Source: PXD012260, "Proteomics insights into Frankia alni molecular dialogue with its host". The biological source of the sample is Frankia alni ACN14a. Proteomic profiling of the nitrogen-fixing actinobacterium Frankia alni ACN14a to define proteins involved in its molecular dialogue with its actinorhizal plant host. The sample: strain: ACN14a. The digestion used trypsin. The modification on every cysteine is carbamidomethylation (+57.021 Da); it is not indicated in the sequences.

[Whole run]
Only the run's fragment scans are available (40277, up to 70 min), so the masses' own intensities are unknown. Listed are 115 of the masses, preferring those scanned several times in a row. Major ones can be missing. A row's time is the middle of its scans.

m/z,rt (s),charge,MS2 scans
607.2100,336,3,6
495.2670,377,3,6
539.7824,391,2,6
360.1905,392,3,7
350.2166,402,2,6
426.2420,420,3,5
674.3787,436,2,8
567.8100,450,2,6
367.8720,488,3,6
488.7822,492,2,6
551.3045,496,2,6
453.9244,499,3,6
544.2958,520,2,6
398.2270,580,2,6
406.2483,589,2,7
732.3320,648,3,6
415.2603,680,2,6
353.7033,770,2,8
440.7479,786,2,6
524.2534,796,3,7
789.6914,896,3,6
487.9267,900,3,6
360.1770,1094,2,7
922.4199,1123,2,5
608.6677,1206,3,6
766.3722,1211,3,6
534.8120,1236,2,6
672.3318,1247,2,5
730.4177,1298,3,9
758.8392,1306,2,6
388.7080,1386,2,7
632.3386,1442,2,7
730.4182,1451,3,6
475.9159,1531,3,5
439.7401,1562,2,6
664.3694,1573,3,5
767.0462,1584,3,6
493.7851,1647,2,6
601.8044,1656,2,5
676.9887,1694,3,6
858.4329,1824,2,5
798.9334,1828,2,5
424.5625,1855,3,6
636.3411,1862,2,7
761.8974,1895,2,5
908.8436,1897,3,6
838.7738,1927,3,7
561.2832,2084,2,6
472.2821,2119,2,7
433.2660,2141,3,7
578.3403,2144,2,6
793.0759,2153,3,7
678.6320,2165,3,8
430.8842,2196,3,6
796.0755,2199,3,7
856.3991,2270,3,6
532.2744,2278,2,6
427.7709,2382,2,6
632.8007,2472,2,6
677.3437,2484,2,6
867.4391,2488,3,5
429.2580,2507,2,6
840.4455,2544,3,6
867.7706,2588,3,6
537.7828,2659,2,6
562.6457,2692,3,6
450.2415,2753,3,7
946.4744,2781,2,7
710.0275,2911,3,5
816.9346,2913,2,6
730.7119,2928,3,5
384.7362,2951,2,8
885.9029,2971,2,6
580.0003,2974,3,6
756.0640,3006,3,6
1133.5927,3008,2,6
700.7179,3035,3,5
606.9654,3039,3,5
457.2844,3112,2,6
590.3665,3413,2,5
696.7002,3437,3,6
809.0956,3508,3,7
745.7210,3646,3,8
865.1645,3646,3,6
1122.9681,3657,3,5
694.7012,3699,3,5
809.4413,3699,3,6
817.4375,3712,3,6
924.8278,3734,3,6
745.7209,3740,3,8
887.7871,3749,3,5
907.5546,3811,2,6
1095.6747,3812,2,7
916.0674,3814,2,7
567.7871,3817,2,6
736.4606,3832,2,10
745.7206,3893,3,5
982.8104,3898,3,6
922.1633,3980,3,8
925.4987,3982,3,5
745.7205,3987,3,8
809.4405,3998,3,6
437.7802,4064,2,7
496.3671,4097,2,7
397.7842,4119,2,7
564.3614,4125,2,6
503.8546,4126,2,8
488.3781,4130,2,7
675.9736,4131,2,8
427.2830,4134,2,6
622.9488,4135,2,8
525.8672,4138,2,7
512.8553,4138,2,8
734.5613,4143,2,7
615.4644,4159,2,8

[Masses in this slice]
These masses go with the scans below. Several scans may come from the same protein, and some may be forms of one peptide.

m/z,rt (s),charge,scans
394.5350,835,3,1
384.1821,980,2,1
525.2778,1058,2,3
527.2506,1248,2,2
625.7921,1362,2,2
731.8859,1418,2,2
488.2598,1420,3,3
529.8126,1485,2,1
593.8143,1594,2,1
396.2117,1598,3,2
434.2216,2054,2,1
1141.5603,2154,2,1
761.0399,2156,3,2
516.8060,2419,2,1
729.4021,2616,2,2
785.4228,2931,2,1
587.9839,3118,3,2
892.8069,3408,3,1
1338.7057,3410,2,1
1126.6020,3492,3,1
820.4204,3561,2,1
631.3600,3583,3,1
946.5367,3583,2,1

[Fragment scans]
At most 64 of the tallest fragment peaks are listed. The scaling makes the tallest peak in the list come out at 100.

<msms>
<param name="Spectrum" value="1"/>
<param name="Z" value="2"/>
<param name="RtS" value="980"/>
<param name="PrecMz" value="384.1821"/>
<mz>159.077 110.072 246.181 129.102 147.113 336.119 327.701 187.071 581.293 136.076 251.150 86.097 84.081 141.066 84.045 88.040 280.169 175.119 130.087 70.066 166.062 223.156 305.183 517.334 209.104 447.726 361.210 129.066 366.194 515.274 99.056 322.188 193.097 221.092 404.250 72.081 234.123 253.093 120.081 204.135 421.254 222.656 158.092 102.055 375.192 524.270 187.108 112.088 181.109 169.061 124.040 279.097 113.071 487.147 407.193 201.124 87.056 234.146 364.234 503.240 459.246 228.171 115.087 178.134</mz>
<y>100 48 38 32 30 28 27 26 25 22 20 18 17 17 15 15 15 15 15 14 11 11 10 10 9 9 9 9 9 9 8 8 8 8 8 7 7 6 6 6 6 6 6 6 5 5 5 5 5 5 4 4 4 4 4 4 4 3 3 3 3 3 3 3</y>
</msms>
Marked peaks: 147.113 y1, 246.181 y2, 361.210 y3, 524.270 y4, 581.293 y5, 187.071 b2, 129.102 y1-H2O, 130.087 y1-NH3, 228.171 y2-H2O, 169.061 b2-H2O, 88.040 a1, 159.077 a2, 336.119 internal GYD, 72.081 immonium V, 84.081 immonium K-NH3, 136.076 immonium Y
Match: DAGYDVK - confident, 99%
Source protein: Dihydrolipoyl dehydrogenase (lpd, Q0RJR2)

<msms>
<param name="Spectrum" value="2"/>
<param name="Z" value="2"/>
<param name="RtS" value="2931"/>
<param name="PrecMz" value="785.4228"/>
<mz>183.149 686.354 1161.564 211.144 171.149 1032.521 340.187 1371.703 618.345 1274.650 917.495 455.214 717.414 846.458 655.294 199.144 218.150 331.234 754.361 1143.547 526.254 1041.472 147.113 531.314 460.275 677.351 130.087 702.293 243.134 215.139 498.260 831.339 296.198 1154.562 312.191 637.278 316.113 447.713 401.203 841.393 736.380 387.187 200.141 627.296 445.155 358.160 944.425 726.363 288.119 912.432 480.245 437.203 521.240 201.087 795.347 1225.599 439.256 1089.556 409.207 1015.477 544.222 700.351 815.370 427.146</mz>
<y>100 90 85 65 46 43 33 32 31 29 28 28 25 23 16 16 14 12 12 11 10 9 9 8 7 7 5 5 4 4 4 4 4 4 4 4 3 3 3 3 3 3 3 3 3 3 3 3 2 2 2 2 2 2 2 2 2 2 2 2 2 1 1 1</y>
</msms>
Marked peaks: 147.113 y1, 218.150 y2, 331.234 y3, 460.275 y4, 531.314 y5, 618.345 y6, 717.414 y7, 846.458 y8, 917.495 y9, 1032.521 y10, 1161.564 y11, 1274.650 y12, 1371.703 y13, 686.354 y13²⁺, 199.144 b2, 296.198 b3, 130.087 y1-NH3, 200.141 y2-H2O, 1143.547 y11-H2O, 677.351 y13-H2O²⁺, 171.149 a2, 183.149 internal PL-CO, 201.087 internal AE, 211.144 internal PL, 215.139 internal LE-CO, 243.134 internal LE, 288.119 internal SAE, 316.113 internal EDA, 340.187 internal PLE, 358.160 internal LED, 387.187 internal AEVS, 401.203 internal SAEL, 439.256 internal VPLE, 445.155 internal EDAE, 455.214 internal PLED, 526.254 internal PLEDA, 655.294 internal PLEDAE
Match: VVPLEDAEVSAELAK - confident, 99%
Source protein: Dihydrolipoyl dehydrogenase (lpd, Q0RJR2)

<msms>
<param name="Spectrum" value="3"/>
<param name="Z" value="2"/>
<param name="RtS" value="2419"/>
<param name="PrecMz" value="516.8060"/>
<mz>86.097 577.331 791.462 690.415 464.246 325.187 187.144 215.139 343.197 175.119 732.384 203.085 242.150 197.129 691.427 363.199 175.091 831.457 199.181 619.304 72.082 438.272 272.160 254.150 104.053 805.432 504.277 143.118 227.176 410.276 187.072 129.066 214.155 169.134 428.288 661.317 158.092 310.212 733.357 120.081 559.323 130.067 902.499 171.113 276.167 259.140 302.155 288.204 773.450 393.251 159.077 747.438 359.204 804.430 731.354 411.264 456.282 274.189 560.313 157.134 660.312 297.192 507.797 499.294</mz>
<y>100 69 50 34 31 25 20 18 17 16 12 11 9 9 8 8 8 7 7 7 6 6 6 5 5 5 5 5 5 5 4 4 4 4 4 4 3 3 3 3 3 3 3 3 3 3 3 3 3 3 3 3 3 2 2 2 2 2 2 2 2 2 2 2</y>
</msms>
Marked peaks: 175.119 y1, 276.167 y2, 363.199 y3, 464.246 y4, 577.331 y5, 690.415 y6, 791.462 y7, 129.066 b2, 242.150 b3, 343.197 b4, 456.282 b5, 158.092 y1-NH3, 259.140 y2-NH3, 559.323 y5-H2O, 773.450 y7-H2O, 325.187 b4-H2O, 438.272 b5-H2O, 214.155 a3, 428.288 a5, 507.797 precursor-H2O²⁺, 143.118 internal GI-CO, 171.113 internal GI, 187.144 internal IT-CO, 197.129 internal IT-H2O, 199.181 internal IL-CO, 215.139 internal IT, 227.176 internal IL, 254.150 internal GIT-H2O, 272.160 internal GIT, 86.097 immonium L/I
Match: AGITILTSTR - confident, 99%
Source protein: Dihydrolipoyl dehydrogenase (lpd, Q0RJR2)

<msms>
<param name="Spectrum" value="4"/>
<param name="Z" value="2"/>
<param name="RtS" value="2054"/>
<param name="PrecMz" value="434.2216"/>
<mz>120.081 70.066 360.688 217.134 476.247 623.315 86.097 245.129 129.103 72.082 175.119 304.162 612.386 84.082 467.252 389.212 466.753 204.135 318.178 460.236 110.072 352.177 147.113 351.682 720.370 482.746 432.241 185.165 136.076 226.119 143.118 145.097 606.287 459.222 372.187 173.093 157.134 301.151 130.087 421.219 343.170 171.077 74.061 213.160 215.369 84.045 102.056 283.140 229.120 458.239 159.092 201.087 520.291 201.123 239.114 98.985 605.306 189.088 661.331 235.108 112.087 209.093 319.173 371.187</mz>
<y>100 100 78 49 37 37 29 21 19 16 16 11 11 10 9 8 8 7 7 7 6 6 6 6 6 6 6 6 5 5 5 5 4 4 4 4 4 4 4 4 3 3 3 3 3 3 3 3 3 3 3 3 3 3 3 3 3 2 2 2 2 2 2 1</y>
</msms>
Marked peaks: 147.113 y1, 204.135 y2, 318.178 y3, 389.212 y4, 476.247 y5, 623.315 y6, 720.370 y7, 360.688 y7²⁺, 245.129 b2, 129.103 y1-H2O, 130.087 y1-NH3, 301.151 y3-NH3, 372.187 y4-NH3, 458.239 y5-H2O, 459.222 y5-NH3, 605.306 y6-H2O, 606.287 y6-NH3, 351.682 y7-H2O²⁺, 352.177 y7-NH3²⁺, 217.134 a2, 235.108 internal FS, 70.066 immonium P, 84.082 immonium K-NH3, 120.081 immonium F
Match: FPFSANGK - confident, 99%
Source protein: Dihydrolipoyl dehydrogenase (lpd, Q0RJR2)

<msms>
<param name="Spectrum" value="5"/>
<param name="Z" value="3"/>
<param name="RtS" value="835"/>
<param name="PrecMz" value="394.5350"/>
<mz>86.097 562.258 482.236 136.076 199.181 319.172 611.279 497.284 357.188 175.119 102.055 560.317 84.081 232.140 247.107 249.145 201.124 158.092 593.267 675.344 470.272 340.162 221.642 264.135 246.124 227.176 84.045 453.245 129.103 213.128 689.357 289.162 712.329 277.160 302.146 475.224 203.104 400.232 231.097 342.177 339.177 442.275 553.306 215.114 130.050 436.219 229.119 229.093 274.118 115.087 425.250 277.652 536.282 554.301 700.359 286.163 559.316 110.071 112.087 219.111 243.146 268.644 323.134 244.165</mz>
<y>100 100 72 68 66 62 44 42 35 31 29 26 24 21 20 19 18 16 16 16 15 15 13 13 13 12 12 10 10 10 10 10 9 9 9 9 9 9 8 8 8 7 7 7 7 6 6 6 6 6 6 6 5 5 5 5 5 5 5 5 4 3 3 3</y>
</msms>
Marked peaks: 175.119 y1, 232.140 y2, 319.172 y3, 482.236 y4, 611.279 y5, 712.329 y6, 243.146 b2, 357.188 b3, 470.272 b4, 286.163 b5²⁺, 700.359 b6, 158.092 y1-NH3, 215.114 y2-NH3, 302.146 y3-NH3, 593.267 y5-H2O, 339.177 b3-H2O, 340.162 b3-NH3, 453.245 b4-NH3, 553.306 b5-H2O, 277.160 b5-H2O²⁺, 277.652 b5-NH3²⁺, 442.275 a4, 203.104 internal TE-CO, 229.093 internal NN, 231.097 internal TE, 342.177 internal NNI, 84.045 immonium E-H2O, 84.081 immonium K-NH3, 86.097 immonium L/I, 102.055 immonium E, 112.087 immonium R-NH3, 136.076 immonium Y
Match: KNNITEYSGR - confident, 99%
Source protein: Dihydrolipoyl dehydrogenase (lpd, Q0RJR2)

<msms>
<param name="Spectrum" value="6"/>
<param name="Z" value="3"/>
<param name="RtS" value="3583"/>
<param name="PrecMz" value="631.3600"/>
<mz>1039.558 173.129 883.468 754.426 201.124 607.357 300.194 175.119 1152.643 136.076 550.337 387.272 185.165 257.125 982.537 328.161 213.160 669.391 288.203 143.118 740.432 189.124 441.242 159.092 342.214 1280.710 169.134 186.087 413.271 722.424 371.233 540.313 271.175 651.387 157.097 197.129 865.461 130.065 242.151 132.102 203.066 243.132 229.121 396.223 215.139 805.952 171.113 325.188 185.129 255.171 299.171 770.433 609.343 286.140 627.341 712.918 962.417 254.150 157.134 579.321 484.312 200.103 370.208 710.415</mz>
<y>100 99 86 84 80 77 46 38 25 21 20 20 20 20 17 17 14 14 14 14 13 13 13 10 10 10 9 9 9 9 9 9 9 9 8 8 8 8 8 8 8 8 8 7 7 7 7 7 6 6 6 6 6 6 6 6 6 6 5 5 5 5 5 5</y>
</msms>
Marked peaks: 175.119 y1, 288.203 y2, 387.272 y3, 550.337 y4, 607.357 y5, 754.426 y6, 883.468 y7, 982.537 y8, 1039.558 y9, 1152.643 y10, 1280.710 y12, 201.124 b2, 300.194 b3, 484.312 b5, 669.391 b8, 740.432 b9, 271.175 y2-NH3, 865.461 y7-H2O, 651.387 b8-H2O, 722.424 b9-H2O, 173.129 a2, 143.118 internal IG-CO, 157.097 internal GV, 157.134 internal IA-CO, 171.113 internal IG, 185.129 internal IA, 185.165 internal IV-CO, 186.087 internal GAG, 200.103 internal AGA, 213.160 internal IV, 229.121 internal VE, 242.151 internal IAG, 257.125 internal AGAG, 286.140 internal GVE, 299.171 internal GAIG, 136.076 immonium Y
Match: SIVIAGAGAIGVEFGYVLR - confident, 99%
Source protein: Dihydrolipoyl dehydrogenase (lpd, Q0RJR2)

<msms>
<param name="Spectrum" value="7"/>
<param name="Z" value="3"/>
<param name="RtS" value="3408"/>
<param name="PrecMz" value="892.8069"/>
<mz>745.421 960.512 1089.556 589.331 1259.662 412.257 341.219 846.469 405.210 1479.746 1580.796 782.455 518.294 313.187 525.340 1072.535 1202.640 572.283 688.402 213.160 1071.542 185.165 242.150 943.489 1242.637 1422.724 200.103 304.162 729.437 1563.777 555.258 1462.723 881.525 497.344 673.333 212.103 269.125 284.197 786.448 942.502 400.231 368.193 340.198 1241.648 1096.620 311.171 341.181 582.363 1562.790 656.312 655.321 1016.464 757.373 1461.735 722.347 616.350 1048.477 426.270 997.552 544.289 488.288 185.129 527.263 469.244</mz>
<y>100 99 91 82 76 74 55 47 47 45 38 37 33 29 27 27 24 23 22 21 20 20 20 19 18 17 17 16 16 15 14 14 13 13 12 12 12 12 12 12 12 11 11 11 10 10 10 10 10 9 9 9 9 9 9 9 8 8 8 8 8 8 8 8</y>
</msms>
Marked peaks: 304.162 y2, 405.210 y3, 518.294 y4, 589.331 y5, 688.402 y6, 745.421 y7, 846.469 y8, 960.512 y9, 1089.556 y10, 1202.640 y11, 1259.662 y12, 1422.724 y13, 1479.746 y14, 1580.796 y15, 213.160 b2, 341.219 b3, 412.257 b4, 525.340 b5, 582.363 b6, 729.437 b7, 786.448 b8, 997.552 b10, 1096.620 b11, 942.502 y9-H2O, 943.489 y9-NH3, 1071.542 y10-H2O, 1072.535 y10-NH3, 1241.648 y12-H2O, 1242.637 y12-NH3, 1461.735 y14-H2O, 1462.723 y14-NH3, 1562.790 y15-H2O, 1563.777 y15-NH3, 185.165 a2, 497.344 a5, 185.129 internal AI, 200.103 internal QA, 212.103 internal PN, 242.150 internal LQ, 269.125 internal GPN, 284.197 internal VAL, 311.171 internal PNV, 313.187 internal LQA, 368.193 internal GPNV, 426.270 internal LQAI, 469.244 internal PNVTG
Match: VLQAIGFGPNVTGYGLENTGVALTER - confident, 99%
Source protein: Dihydrolipoyl dehydrogenase (lpd, Q0RJR2)

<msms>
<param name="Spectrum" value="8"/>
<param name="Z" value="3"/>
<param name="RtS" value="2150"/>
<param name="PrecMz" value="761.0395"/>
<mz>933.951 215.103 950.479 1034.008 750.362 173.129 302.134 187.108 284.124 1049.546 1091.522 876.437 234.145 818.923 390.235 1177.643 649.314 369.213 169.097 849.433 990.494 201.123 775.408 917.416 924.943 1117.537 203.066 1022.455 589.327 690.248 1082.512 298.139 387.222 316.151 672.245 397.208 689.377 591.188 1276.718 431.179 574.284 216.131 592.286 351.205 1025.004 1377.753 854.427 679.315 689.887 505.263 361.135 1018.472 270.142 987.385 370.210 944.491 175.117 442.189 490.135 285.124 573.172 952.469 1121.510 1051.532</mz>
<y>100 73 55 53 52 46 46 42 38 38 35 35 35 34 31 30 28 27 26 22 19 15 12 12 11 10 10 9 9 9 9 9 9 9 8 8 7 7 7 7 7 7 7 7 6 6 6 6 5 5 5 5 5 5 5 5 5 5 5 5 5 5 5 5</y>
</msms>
Marked peaks: 234.145 y2, 390.235 y4, 505.263 y5, 649.314 y7, 750.362 y8, 849.433 y9, 950.479 y10, 1049.546 y11, 1177.643 y12, 589.327 y12²⁺, 1276.718 y13, 1377.753 y14, 689.377 y14²⁺, 775.408 y16²⁺, 818.923 y17²⁺, 876.437 y18²⁺, 933.951 y19²⁺, 990.494 y20²⁺, 1034.008 y21²⁺, 1091.522 y22²⁺, 215.103 b2, 302.134 b3, 574.284 y6-H2O, 924.943 y19-H2O²⁺, 1025.004 y21-H2O²⁺, 1082.512 y22-H2O²⁺, 284.124 b3-H2O, 397.208 b4-H2O, 987.385 b10-H2O, 187.108 a2, 173.129 internal SI-CO, 201.123 internal SI, 203.066 internal DS, 298.139 internal DSI-H2O, 316.151 internal DSI, 361.135 internal SGDT, 431.179 internal DSID
Match: VDSIDDSGDTVKVTVTGSDGVSK - confident, 99%
Source protein: Dihydrolipoyl dehydrogenase (lpd, Q0RJR2)

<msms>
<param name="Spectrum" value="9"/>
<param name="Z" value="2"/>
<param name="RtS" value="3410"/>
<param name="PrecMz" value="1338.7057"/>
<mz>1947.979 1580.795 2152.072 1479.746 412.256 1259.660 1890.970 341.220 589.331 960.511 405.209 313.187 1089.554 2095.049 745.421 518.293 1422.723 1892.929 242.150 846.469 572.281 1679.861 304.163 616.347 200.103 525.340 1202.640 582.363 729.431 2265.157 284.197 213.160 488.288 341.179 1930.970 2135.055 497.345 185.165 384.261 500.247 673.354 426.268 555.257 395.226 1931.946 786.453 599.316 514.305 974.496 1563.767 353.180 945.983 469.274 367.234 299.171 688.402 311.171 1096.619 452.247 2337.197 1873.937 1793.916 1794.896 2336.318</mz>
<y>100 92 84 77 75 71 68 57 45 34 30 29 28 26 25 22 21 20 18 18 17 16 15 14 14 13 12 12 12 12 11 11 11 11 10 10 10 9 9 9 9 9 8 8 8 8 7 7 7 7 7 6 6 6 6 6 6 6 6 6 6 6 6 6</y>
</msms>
The same neutral mass as scan 7, at another charge and at about the same time. The peaks in common include that scan's y8, y9, y10, y11, y12, y13, y14 and y15.
Marked peaks: 304.163 y2, 405.209 y3, 518.293 y4, 589.331 y5, 688.402 y6, 745.421 y7, 846.469 y8, 960.511 y9, 1089.554 y10, 1202.640 y11, 1259.660 y12, 1422.723 y13, 1479.746 y14, 1580.795 y15, 1679.861 y16, 1793.916 y17, 1890.970 y18, 945.983 y18²⁺, 1947.979 y19, 974.496 y19²⁺, 2095.049 y20, 2152.072 y21, 2265.157 y22, 213.160 b2, 341.220 b3, 412.256 b4, 525.340 b5, 582.363 b6, 729.431 b7, 786.453 b8, 1096.619 b11, 1563.767 y15-NH3, 1873.937 y18-NH3, 1930.970 y19-NH3, 2135.055 y21-NH3, 395.226 b4-NH3, 185.165 a2, 384.261 a4, 497.345 a5, 200.103 internal QA, 242.150 internal LQ, 284.197 internal VAL, 311.171 internal PNV, 313.187 internal LQA
Match: VLQAIGFGPNVTGYGLENTGVALTER - confident, 99%
Source protein: Dihydrolipoyl dehydrogenase (lpd, Q0RJR2)

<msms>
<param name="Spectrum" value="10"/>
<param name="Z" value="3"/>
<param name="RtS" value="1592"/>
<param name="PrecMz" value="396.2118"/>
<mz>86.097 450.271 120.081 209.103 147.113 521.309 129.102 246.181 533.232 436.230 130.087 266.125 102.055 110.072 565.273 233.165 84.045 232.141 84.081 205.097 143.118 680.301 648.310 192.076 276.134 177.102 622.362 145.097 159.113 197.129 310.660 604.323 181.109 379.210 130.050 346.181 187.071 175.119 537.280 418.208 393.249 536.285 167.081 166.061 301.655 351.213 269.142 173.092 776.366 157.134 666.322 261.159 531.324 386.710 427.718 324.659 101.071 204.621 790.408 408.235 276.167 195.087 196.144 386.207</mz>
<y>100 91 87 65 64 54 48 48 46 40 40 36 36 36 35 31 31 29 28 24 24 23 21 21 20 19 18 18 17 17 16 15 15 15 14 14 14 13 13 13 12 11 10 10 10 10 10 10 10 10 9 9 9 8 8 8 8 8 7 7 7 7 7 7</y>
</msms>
Marked peaks: 147.113 y1, 246.181 y2, 393.249 y3, 197.129 y3²⁺, 450.271 y4, 521.309 y5, 261.159 y5²⁺, 622.362 y6, 209.103 b2, 266.125 b3, 379.210 b4, 436.230 b5, 565.273 b6, 666.322 b7, 129.102 y1-H2O, 130.087 y1-NH3, 790.408 y8-H2O, 648.310 b7-H2O, 324.659 b7-H2O²⁺, 776.366 b9-H2O, 181.109 a2, 351.213 a4, 408.235 a5, 537.280 a6, 145.097 internal TA-CO, 173.092 internal TA, 177.102 internal GF-CO, 187.071 internal GE, 195.087 internal HG, 205.097 internal GF, 276.134 internal AGF, 84.045 immonium E-H2O, 84.081 immonium K-NH3, 86.097 immonium L/I, 102.055 immonium E, 110.072 immonium H, 120.081 immonium F
Match: AHGLGETAGFVK - confident, 99%
Source protein: Dihydrolipoyl dehydrogenase (lpd, Q0RJR2)

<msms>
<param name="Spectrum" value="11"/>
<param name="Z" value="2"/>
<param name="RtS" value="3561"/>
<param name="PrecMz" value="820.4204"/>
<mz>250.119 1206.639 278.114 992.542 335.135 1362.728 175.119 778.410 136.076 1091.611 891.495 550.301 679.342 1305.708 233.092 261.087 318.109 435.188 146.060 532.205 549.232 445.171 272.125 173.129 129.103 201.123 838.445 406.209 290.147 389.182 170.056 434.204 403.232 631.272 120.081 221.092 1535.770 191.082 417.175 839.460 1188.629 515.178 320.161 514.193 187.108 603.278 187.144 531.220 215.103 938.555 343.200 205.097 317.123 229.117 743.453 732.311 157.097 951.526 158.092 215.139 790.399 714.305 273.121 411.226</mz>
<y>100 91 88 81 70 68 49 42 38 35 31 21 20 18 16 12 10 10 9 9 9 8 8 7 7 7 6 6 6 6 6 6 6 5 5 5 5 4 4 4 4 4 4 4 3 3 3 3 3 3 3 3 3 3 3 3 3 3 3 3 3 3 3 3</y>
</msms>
Marked peaks: 175.119 y1, 290.147 y2, 403.232 y3, 550.301 y4, 679.342 y5, 778.410 y6, 891.495 y7, 992.542 y8, 1091.611 y9, 1206.639 y10, 1305.708 y11, 1362.728 y12, 278.114 b2, 335.135 b3, 434.204 b4, 549.232 b5, 158.092 y1-NH3, 273.121 y2-NH3, 1188.629 y10-H2O, 261.087 b2-NH3, 317.123 b3-H2O, 318.109 b3-NH3, 417.175 b4-NH3, 531.220 b5-H2O, 532.205 b5-NH3, 631.272 b6-NH3, 250.119 a2, 406.209 a4, 129.103 internal GV-CO, 157.097 internal GV, 173.129 internal VT-CO, 187.108 internal VD-CO, 187.144 internal TI-CO, 201.123 internal VT, 215.103 internal VD, 215.139 internal TI, 221.092 internal YG, 229.117 internal VE, 272.125 internal GVD, 320.161 internal YGV, 435.188 internal YGVD, 120.081 immonium F, 136.076 immonium Y
Match: NYGVDVTIVEFLDR - confident, 99%
Source protein: Dihydrolipoyl dehydrogenase (lpd, Q0RJR2)

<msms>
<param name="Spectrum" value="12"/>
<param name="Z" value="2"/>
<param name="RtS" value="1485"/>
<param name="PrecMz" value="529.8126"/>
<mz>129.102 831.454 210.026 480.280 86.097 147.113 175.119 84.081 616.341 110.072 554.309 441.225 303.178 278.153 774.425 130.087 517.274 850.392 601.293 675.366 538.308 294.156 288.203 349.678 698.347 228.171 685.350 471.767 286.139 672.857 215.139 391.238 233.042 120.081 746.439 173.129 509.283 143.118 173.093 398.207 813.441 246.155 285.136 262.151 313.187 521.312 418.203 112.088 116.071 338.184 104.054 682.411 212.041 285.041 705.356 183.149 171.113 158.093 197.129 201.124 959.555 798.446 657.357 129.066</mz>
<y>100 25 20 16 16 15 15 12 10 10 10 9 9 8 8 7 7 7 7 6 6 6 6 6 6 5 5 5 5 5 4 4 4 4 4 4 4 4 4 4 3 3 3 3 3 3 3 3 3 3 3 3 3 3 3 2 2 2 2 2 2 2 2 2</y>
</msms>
Marked peaks: 147.113 y1, 278.153 y2, 391.238 y3, 538.308 y4, 675.366 y5, 338.184 y5²⁺, 774.425 y6, 831.454 y7, 959.555 y8, 480.280 y8²⁺, 228.171 b2, 129.102 y1-H2O, 130.087 y1-NH3, 471.767 y8-NH3²⁺, 294.156 internal GVH, 441.225 internal GVHF, 84.081 immonium K-NH3, 86.097 immonium L/I, 104.054 immonium M, 110.072 immonium H, 120.081 immonium F
Match: VKGVHFLMK - confident, 99%
Source protein: Dihydrolipoyl dehydrogenase (lpd, Q0RJR2)

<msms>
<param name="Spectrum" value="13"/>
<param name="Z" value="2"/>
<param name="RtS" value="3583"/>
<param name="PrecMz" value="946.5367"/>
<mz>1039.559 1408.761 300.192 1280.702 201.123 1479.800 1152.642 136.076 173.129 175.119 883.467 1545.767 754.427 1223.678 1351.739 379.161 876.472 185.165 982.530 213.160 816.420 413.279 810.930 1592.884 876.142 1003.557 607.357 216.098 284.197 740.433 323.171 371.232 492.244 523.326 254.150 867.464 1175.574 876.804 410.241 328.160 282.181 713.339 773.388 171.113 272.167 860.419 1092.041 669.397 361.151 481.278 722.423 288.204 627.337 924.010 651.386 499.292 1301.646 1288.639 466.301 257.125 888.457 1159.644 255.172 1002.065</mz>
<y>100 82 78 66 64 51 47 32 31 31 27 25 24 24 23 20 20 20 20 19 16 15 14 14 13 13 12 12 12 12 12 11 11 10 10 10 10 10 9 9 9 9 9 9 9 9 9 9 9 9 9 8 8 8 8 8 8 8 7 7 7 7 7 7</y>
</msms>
Same neutral mass as scan 6, at another charge and at about the same time. The peaks in common include that scan's y2, y5, y6, y7, y8, y9, y10 and y12.
Marked peaks: 175.119 y1, 288.204 y2, 607.357 y5, 754.427 y6, 883.467 y7, 982.530 y8, 1039.559 y9, 1152.642 y10, 1223.678 y11, 1280.702 y12, 1351.739 y13, 1408.761 y14, 1479.800 y15, 1592.884 y16, 201.123 b2, 300.192 b3, 413.279 b4, 669.397 b8, 740.433 b9, 282.181 b3-H2O, 466.301 b5-H2O, 523.326 b6-H2O, 651.386 b8-H2O, 722.423 b9-H2O, 173.129 a2, 171.113 internal IG, 185.165 internal IV-CO, 213.160 internal IV, 257.125 internal AGAG, 284.197 internal VIA, 136.076 immonium Y
Match: SIVIAGAGAIGVEFGYVLR - confident, 99%
Source protein: Dihydrolipoyl dehydrogenase (lpd, Q0RJR2)

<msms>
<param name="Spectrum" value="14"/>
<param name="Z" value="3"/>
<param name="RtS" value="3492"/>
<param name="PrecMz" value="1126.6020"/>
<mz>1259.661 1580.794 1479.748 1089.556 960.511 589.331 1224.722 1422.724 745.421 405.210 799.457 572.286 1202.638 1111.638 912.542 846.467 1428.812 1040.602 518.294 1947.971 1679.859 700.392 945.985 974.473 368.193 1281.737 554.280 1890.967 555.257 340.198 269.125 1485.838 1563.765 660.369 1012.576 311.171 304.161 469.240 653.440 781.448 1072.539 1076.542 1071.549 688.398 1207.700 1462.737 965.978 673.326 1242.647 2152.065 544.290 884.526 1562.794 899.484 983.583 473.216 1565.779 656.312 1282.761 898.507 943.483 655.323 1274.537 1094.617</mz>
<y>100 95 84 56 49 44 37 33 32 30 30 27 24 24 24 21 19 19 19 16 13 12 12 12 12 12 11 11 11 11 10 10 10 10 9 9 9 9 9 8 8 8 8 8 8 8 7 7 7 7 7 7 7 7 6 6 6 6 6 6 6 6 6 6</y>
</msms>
Marked peaks: 304.161 y2, 405.210 y3, 518.294 y4, 589.331 y5, 688.398 y6, 745.421 y7, 846.467 y8, 960.511 y9, 1089.556 y10, 1202.638 y11, 1259.661 y12, 1422.724 y13, 1479.748 y14, 1580.794 y15, 1679.859 y16, 1890.967 y18, 945.985 y18²⁺, 1947.971 y19, 2152.065 y21, 1076.542 y21²⁺, 700.392 b6, 799.457 b7, 912.542 b8, 1040.602 b9, 1111.638 b10, 1224.722 b11, 1281.737 b12, 1428.812 b13, 1485.838 b14, 898.507 b17²⁺, 943.483 y9-NH3, 1071.549 y10-H2O, 1072.539 y10-NH3, 1562.794 y15-H2O, 1563.765 y15-NH3, 965.978 y19-NH3²⁺, 554.280 b5-H2O, 781.448 b7-H2O, 1094.617 b10-NH3, 1207.700 b11-NH3, 269.125 internal GPN, 311.171 internal PNV, 368.193 internal GPNV, 469.240 internal PNVTG
Match: VLETEKVLQAIGFGPNVTGYGLENTGVALTER picked at isotope +2 - confident, 99%
Source protein: Dihydrolipoyl dehydrogenase (lpd, Q0RJR2)

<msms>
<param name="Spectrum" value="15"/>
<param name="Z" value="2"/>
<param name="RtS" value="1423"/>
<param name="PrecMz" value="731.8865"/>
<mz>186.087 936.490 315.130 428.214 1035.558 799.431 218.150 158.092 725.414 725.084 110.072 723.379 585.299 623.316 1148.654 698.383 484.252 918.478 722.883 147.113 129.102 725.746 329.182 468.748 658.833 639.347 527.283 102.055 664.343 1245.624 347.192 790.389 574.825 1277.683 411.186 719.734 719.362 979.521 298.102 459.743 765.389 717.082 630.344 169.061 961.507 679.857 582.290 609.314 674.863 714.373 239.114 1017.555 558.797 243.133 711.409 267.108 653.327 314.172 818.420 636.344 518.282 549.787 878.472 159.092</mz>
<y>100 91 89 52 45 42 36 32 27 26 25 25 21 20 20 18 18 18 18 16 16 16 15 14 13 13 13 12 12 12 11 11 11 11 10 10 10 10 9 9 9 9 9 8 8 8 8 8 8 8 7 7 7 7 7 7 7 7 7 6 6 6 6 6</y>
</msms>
Marked peaks: 147.113 y1, 218.150 y2, 347.192 y3, 484.252 y4, 585.299 y5, 698.383 y6, 799.431 y7, 936.490 y8, 468.748 y8²⁺, 1035.558 y9, 518.282 y9²⁺, 574.825 y10²⁺, 1277.683 y11, 639.347 y11²⁺, 674.863 y12²⁺, 186.087 b2, 315.130 b3, 428.214 b4, 527.283 b5, 664.343 b6, 765.389 b7, 878.472 b8, 979.521 b9, 558.797 b10²⁺, 1245.624 b11, 623.316 b11²⁺, 658.833 b12²⁺, 129.102 y1-H2O, 329.182 y3-H2O, 918.478 y8-H2O, 459.743 y8-H2O²⁺, 1017.555 y9-H2O, 630.344 y11-H2O²⁺, 169.061 b2-NH3, 298.102 b3-NH3, 411.186 b4-NH3, 961.507 b9-H2O, 549.787 b10-H2O²⁺, 158.092 a2, 636.344 a6, 722.883 precursor-H2O²⁺, 723.379 precursor-NH3²⁺, 239.114 internal HT, 243.133 internal EL, 267.108 internal HE, 314.172 internal AEL, 102.055 immonium E, 110.072 immonium H
Match: NAELVHTLTHEAK - confident, 99%
Source protein: Dihydrolipoyl dehydrogenase (lpd, Q0RJR2)

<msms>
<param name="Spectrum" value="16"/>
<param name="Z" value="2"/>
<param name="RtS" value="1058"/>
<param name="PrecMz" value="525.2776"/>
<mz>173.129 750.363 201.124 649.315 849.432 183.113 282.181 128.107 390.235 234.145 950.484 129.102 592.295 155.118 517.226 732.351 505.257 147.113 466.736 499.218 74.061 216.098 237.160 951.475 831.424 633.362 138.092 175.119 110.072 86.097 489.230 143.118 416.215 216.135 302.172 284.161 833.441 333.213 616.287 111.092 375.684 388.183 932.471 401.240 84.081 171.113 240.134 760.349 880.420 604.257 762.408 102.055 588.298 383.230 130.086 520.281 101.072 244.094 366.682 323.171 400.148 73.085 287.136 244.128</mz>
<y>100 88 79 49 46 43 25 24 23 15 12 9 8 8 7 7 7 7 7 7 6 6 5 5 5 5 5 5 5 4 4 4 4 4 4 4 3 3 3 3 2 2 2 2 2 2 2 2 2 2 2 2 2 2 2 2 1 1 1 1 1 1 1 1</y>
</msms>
Compared with scan 8, the neutral mass is about 1231.56 Da lighter. Recurring here: that scan's y2, y4, y5, y7, y8, y9 and y10.
Marked peaks: 147.113 y1, 234.145 y2, 333.213 y3, 390.235 y4, 505.257 y5, 592.295 y6, 649.315 y7, 750.363 y8, 375.684 y8²⁺, 849.432 y9, 950.484 y10, 201.124 b2, 401.240 b4, 129.102 y1-H2O, 130.086 y1-NH3, 216.135 y2-H2O, 244.128 y5-H2O²⁺, 732.351 y8-H2O, 366.682 y8-H2O²⁺, 831.424 y9-H2O, 416.215 y9-H2O²⁺, 932.471 y10-H2O, 466.736 y10-H2O²⁺, 183.113 b2-H2O, 282.181 b3-H2O, 383.230 b4-H2O, 173.129 a2, 284.161 internal TVT-H2O, 302.172 internal TVT, 74.061 immonium T, 84.081 immonium K-NH3
Match: VTVTGSDGVSK - confident, 99%
Source protein: Dihydrolipoyl dehydrogenase (lpd, Q0RJR2)

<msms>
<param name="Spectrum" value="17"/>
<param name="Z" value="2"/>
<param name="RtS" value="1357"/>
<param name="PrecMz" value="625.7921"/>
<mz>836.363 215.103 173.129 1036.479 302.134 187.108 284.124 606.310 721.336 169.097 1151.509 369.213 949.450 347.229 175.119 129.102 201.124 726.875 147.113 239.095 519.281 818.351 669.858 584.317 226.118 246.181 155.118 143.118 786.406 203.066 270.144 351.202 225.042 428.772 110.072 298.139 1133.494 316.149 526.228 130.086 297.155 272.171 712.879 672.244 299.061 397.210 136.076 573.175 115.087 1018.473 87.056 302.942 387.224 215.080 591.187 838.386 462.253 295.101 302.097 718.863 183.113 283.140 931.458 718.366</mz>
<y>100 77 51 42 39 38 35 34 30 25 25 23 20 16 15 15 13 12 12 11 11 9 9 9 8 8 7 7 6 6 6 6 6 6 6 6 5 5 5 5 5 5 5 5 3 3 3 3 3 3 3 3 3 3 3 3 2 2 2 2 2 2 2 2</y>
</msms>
Against scan 8, this peptide measures about 1030.53 Da lighter. Shared peaks include scan 8's b2 and b3. Moved by the same mass: scan 8's y12 to 147.113 (y1 here), y14 to 347.229 (y3 here).
Marked peaks: 147.113 y1, 246.181 y2, 347.229 y3, 462.253 y4, 519.281 y5, 606.310 y6, 721.336 y7, 836.363 y8, 949.450 y9, 1036.479 y10, 1151.509 y11, 215.103 b2, 302.134 b3, 129.102 y1-H2O, 130.086 y1-NH3, 818.351 y8-H2O, 1018.473 y10-H2O, 1133.494 y11-H2O, 284.124 b3-H2O, 397.210 b4-H2O, 187.108 a2, 173.129 internal SI-CO, 183.113 internal SI-H2O, 201.124 internal SI, 203.066 internal DS, 298.139 internal DSI-H2O, 316.149 internal DSI
Match: VDSIDDSGDTVK - confident, 99%
Source protein: Dihydrolipoyl dehydrogenase (lpd, Q0RJR2)

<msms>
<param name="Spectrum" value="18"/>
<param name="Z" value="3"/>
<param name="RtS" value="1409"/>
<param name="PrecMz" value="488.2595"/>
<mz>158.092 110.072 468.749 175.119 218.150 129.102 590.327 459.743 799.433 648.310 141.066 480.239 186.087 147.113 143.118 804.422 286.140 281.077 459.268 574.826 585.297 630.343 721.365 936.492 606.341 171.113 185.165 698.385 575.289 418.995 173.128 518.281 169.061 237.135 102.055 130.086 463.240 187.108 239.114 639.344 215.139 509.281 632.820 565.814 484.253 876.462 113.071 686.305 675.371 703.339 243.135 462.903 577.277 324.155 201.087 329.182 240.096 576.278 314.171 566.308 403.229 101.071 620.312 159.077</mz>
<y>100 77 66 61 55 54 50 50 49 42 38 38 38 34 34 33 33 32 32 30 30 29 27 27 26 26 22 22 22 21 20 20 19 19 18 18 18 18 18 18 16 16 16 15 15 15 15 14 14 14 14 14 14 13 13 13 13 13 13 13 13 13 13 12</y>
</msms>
Same neutral mass as scan 15, at another charge and at about the same time. The peaks in common include that scan's y5, y6, y7, y8, y8²⁺, y9²⁺, y10²⁺ and y11²⁺.
Marked peaks: 147.113 y1, 218.150 y2, 484.253 y4, 585.297 y5, 698.385 y6, 799.433 y7, 936.492 y8, 468.749 y8²⁺, 518.281 y9²⁺, 574.826 y10²⁺, 639.344 y11²⁺, 186.087 b2, 129.102 y1-H2O, 130.086 y1-NH3, 329.182 y3-H2O, 459.743 y8-H2O²⁺, 565.814 y10-H2O²⁺, 566.308 y10-NH3²⁺, 630.343 y11-H2O²⁺, 169.061 b2-NH3, 158.092 a2, 201.087 internal AE, 215.139 internal TL, 237.135 internal VH, 239.114 internal HT, 243.135 internal EL, 314.171 internal AEL, 102.055 immonium E, 110.072 immonium H
Match: NAELVHTLTHEAK - confident, 99%
Source protein: Dihydrolipoyl dehydrogenase (lpd, Q0RJR2)

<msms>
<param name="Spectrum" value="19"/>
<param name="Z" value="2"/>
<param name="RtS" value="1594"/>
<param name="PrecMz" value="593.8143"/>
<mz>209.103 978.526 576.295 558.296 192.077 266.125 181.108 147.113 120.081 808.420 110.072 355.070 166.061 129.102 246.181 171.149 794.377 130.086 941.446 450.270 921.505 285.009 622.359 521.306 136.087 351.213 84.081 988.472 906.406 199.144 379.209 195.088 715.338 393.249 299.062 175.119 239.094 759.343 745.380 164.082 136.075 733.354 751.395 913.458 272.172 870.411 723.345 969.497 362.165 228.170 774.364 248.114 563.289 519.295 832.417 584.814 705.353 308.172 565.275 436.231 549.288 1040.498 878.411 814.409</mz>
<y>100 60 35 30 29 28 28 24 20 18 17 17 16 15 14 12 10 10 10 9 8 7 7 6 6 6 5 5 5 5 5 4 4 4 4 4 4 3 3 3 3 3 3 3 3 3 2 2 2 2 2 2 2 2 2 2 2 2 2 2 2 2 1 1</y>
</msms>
The same neutral mass as scan 10, in a different charge state and at about the same time. The peaks in common include that scan's b5, b6, y1, y2, y3, y4, y5 and y6.
Marked peaks: 147.113 y1, 246.181 y2, 393.249 y3, 450.270 y4, 521.306 y5, 622.359 y6, 751.395 y7, 808.420 y8, 921.505 y9, 978.526 y10, 558.296 y11²⁺, 209.103 b2, 266.125 b3, 379.209 b4, 436.231 b5, 565.275 b6, 794.377 b9, 941.446 b10, 129.102 y1-H2O, 130.086 y1-NH3, 228.170 y2-H2O, 549.288 y11-H2O²⁺, 248.114 b3-H2O, 181.108 a2, 351.213 a4, 913.458 a10, 584.814 precursor-H2O²⁺, 195.088 internal HG, 308.172 internal HGL, 84.081 immonium K-NH3, 110.072 immonium H, 120.081 immonium F
Match: AHGLGETAGFVK - confident, 99%
Source protein: Dihydrolipoyl dehydrogenase (lpd, Q0RJR2)

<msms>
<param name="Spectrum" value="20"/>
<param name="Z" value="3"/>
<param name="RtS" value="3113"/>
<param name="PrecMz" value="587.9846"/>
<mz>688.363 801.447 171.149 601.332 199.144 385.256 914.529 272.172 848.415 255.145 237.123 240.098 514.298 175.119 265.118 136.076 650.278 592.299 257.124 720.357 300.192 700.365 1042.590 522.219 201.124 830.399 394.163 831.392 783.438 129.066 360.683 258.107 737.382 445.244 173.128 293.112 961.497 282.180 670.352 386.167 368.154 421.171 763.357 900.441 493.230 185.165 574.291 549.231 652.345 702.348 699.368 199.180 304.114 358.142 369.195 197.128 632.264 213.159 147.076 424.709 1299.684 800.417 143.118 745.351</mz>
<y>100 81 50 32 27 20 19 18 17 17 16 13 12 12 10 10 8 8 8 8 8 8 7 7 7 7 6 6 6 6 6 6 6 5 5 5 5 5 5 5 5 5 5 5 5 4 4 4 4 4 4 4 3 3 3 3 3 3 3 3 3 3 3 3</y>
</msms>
Marked peaks: 175.119 y1, 272.172 y2, 385.256 y3, 514.298 y4, 601.332 y5, 688.363 y6, 801.447 y7, 914.529 y8, 1042.590 y9, 1299.684 y11, 199.144 b2, 300.192 b3, 592.299 b5, 720.357 b6, 848.415 b7, 961.497 b8, 255.145 y2-NH3, 670.352 y6-H2O, 783.438 y7-H2O, 282.180 b3-H2O, 445.244 b4-H2O, 574.291 b5-H2O, 702.348 b6-H2O, 830.399 b7-H2O, 831.392 b7-NH3, 171.149 a2, 173.128 internal VT-CO, 201.124 internal VT, 237.123 internal TY-CO, 240.098 internal EQ-H2O, 257.124 internal QQ, 258.107 internal EQ, 265.118 internal TY, 293.112 internal YE, 304.114 internal SSE, 368.154 internal EQQ-H2O, 386.167 internal EQQ, 394.163 internal TYE, 421.171 internal YEQ, 493.230 internal VTYE, 522.219 internal TYEQ, 549.231 internal YEQQ, 136.076 immonium Y
Match: VVTYEQQILSSELPR - confident, 99%
Source protein: Dihydrolipoyl dehydrogenase (lpd, Q0RJR2)

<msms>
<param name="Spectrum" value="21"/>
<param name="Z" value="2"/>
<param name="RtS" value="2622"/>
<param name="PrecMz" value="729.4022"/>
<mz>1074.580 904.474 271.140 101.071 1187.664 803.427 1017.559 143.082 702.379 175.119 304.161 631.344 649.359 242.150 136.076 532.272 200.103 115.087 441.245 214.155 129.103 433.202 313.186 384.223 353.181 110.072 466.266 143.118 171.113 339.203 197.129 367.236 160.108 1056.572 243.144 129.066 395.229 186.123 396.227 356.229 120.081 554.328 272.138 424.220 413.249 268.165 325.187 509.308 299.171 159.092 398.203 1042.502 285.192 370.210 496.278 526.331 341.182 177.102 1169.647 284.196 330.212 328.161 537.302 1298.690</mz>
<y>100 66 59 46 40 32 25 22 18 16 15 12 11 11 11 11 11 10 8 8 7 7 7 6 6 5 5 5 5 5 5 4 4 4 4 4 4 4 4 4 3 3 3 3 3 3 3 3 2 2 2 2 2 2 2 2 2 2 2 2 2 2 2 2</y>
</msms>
Marked peaks: 175.119 y1, 304.161 y2, 433.202 y3, 532.272 y4, 631.344 y5, 702.379 y6, 803.427 y7, 904.474 y8, 1017.559 y9, 1074.580 y10, 1187.664 y11, 143.082 b2, 271.140 b3, 384.223 b4, 441.245 b5, 554.328 b6, 1056.572 y10-H2O, 1169.647 y11-H2O, 1298.690 y12-NH3, 649.359 y12-H2O²⁺, 424.220 b5-NH3, 537.302 b6-NH3, 115.087 a2, 243.144 a3, 356.229 a4, 413.249 a5, 526.331 a6, 143.118 internal LG-CO, 171.113 internal LG, 200.103 internal AQ, 214.155 internal QL-CO, 242.150 internal QL, 284.196 internal LGL, 299.171 internal QLG, 313.186 internal AQL, 370.210 internal AQLG, 101.071 immonium Q
Match: AAQLGLTTAVVEER - confident, 99%
Source protein: Dihydrolipoyl dehydrogenase (lpd, Q0RJR2)

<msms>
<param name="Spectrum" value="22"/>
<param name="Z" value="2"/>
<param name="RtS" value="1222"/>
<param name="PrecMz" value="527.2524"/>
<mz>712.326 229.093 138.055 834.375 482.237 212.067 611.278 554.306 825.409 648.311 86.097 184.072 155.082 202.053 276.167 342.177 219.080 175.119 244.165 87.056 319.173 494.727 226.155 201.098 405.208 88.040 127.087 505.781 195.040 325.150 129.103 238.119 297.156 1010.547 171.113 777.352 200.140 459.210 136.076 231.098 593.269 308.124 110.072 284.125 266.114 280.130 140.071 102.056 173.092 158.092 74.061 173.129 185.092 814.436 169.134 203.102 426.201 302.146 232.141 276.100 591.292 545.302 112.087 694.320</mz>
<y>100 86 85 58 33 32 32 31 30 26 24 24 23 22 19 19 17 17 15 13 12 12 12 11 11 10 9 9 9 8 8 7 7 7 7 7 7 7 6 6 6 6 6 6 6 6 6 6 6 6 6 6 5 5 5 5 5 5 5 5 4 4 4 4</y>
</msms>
Relative to scan 5, this peptide measures about 128.09 Da lighter. Recurring here: scan 5's y1, y2, y3, y4, y5 and y6. Moved by the same mass: that scan's b3 to 229.093 (b2 here), b4 to 342.177 (b3 here).
Marked peaks: 175.119 y1, 232.141 y2, 319.173 y3, 482.237 y4, 611.278 y5, 712.326 y6, 825.409 y7, 229.093 b2, 342.177 b3, 158.092 y1-NH3, 302.146 y3-NH3, 593.269 y5-H2O, 694.320 y6-H2O, 212.067 b2-NH3, 325.150 b3-NH3, 426.201 b4-NH3, 87.056 a1, 201.098 a2, 203.102 internal TE-CO, 231.098 internal TE, 308.124 internal YSG, 74.061 immonium T, 86.097 immonium L/I, 102.056 immonium E, 112.087 immonium R-NH3, 136.076 immonium Y
Match: NNITEYSGR - confident, 99%
Source protein: Dihydrolipoyl dehydrogenase (lpd, Q0RJR2)
Likely co-fragmented peptide: AM[Oxidation]GEGWETR (2+), giving 219.080 b2, 276.100 b3, 276.167 y2, 405.208 y3, 591.292 y4, 648.311 y5, 777.352 y6, 834.375 y7

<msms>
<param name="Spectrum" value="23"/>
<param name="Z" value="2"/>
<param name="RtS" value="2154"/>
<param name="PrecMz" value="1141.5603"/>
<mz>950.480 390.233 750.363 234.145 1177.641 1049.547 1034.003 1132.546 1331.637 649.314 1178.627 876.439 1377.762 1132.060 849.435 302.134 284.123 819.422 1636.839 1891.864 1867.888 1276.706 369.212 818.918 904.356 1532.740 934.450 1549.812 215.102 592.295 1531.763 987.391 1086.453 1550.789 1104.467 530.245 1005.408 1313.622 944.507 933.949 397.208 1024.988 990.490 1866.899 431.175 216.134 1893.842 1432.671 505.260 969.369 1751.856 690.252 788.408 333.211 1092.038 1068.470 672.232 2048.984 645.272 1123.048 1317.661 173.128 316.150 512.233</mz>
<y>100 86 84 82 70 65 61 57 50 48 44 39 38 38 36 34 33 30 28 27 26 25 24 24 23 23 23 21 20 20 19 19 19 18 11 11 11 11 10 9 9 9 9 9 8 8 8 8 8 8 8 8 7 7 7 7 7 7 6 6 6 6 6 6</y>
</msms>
Marked peaks: 234.145 y2, 333.211 y3, 390.233 y4, 505.260 y5, 592.295 y6, 649.314 y7, 750.363 y8, 849.435 y9, 950.480 y10, 1049.547 y11, 1177.641 y12, 1276.706 y13, 1377.762 y14, 1549.812 y16, 1636.839 y17, 818.918 y17²⁺, 1751.856 y18, 876.439 y18²⁺, 1866.899 y19, 933.949 y19²⁺, 990.490 y20²⁺, 1034.003 y21²⁺, 215.102 b2, 302.134 b3, 530.245 b5, 645.272 b6, 904.356 b9, 1005.408 b10, 1104.467 b11, 1331.637 b13, 1432.671 b14, 1531.763 b15, 1891.864 b19, 216.134 y2-H2O, 2048.984 y21-H2O, 1024.988 y21-H2O²⁺, 284.123 b3-H2O, 397.208 b4-H2O, 512.233 b5-H2O, 987.391 b10-H2O, 1086.453 b11-H2O, 1313.622 b13-H2O, 1132.060 precursor-H2O²⁺, 1132.546 precursor-NH3²⁺, 316.150 internal DSI, 431.175 internal DSID, 819.422 y17²⁺ iso1, 934.450 y19²⁺ iso1, 1867.888 y19 iso1
Match: VDSIDDSGDTVKVTVTGSDGVSK picked at isotope +1 - confident, 99%
Source protein: Dihydrolipoyl dehydrogenase (lpd, Q0RJR2)

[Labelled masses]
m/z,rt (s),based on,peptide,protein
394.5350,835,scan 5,KNNITEYSGR,lpd
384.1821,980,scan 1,DAGYDVK,lpd
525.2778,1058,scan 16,VTVTGSDGVSK,lpd
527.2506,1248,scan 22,NNITEYSGR,lpd
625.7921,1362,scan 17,VDSIDDSGDTVK,lpd
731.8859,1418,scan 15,NAELVHTLTHEAK,lpd
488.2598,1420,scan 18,NAELVHTLTHEAK,lpd
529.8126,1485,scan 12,VKGVHFLMK,lpd
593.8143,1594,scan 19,AHGLGETAGFVK,lpd
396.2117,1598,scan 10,AHGLGETAGFVK,lpd
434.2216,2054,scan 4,FPFSANGK,lpd
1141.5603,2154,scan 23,VDSIDDSGDTVKVTVTGSDGVSK picked at isotope +1,lpd
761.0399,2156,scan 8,VDSIDDSGDTVKVTVTGSDGVSK,lpd
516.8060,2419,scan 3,AGITILTSTR,lpd
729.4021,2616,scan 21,AAQLGLTTAVVEER,lpd
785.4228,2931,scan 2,VVPLEDAEVSAELAK,lpd
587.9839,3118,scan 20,VVTYEQQILSSELPR,lpd
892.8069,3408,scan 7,VLQAIGFGPNVTGYGLENTGVALTER,lpd
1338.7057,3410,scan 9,VLQAIGFGPNVTGYGLENTGVALTER,lpd
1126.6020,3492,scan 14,VLETEKVLQAIGFGPNVTGYGLENTGVALTER picked at isotope +2,lpd
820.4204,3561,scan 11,NYGVDVTIVEFLDR,lpd
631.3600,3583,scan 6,SIVIAGAGAIGVEFGYVLR,lpd
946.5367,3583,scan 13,SIVIAGAGAIGVEFGYVLR,lpd

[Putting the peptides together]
- Scans 1, 2, 3, 4, 5, 6, 7, 8, 9, 10, 11, 12, 13, 14, 15, 16, 17, 18, 19, 20, 21, 22 and 23: 18 peptides of Dihydrolipoyl dehydrogenase (lpd, Q0RJR2). These scans cover residues 6-19, 39-51, 80-98, 144-206, 211-275, 353-359 and 363-382 of its 450 residues.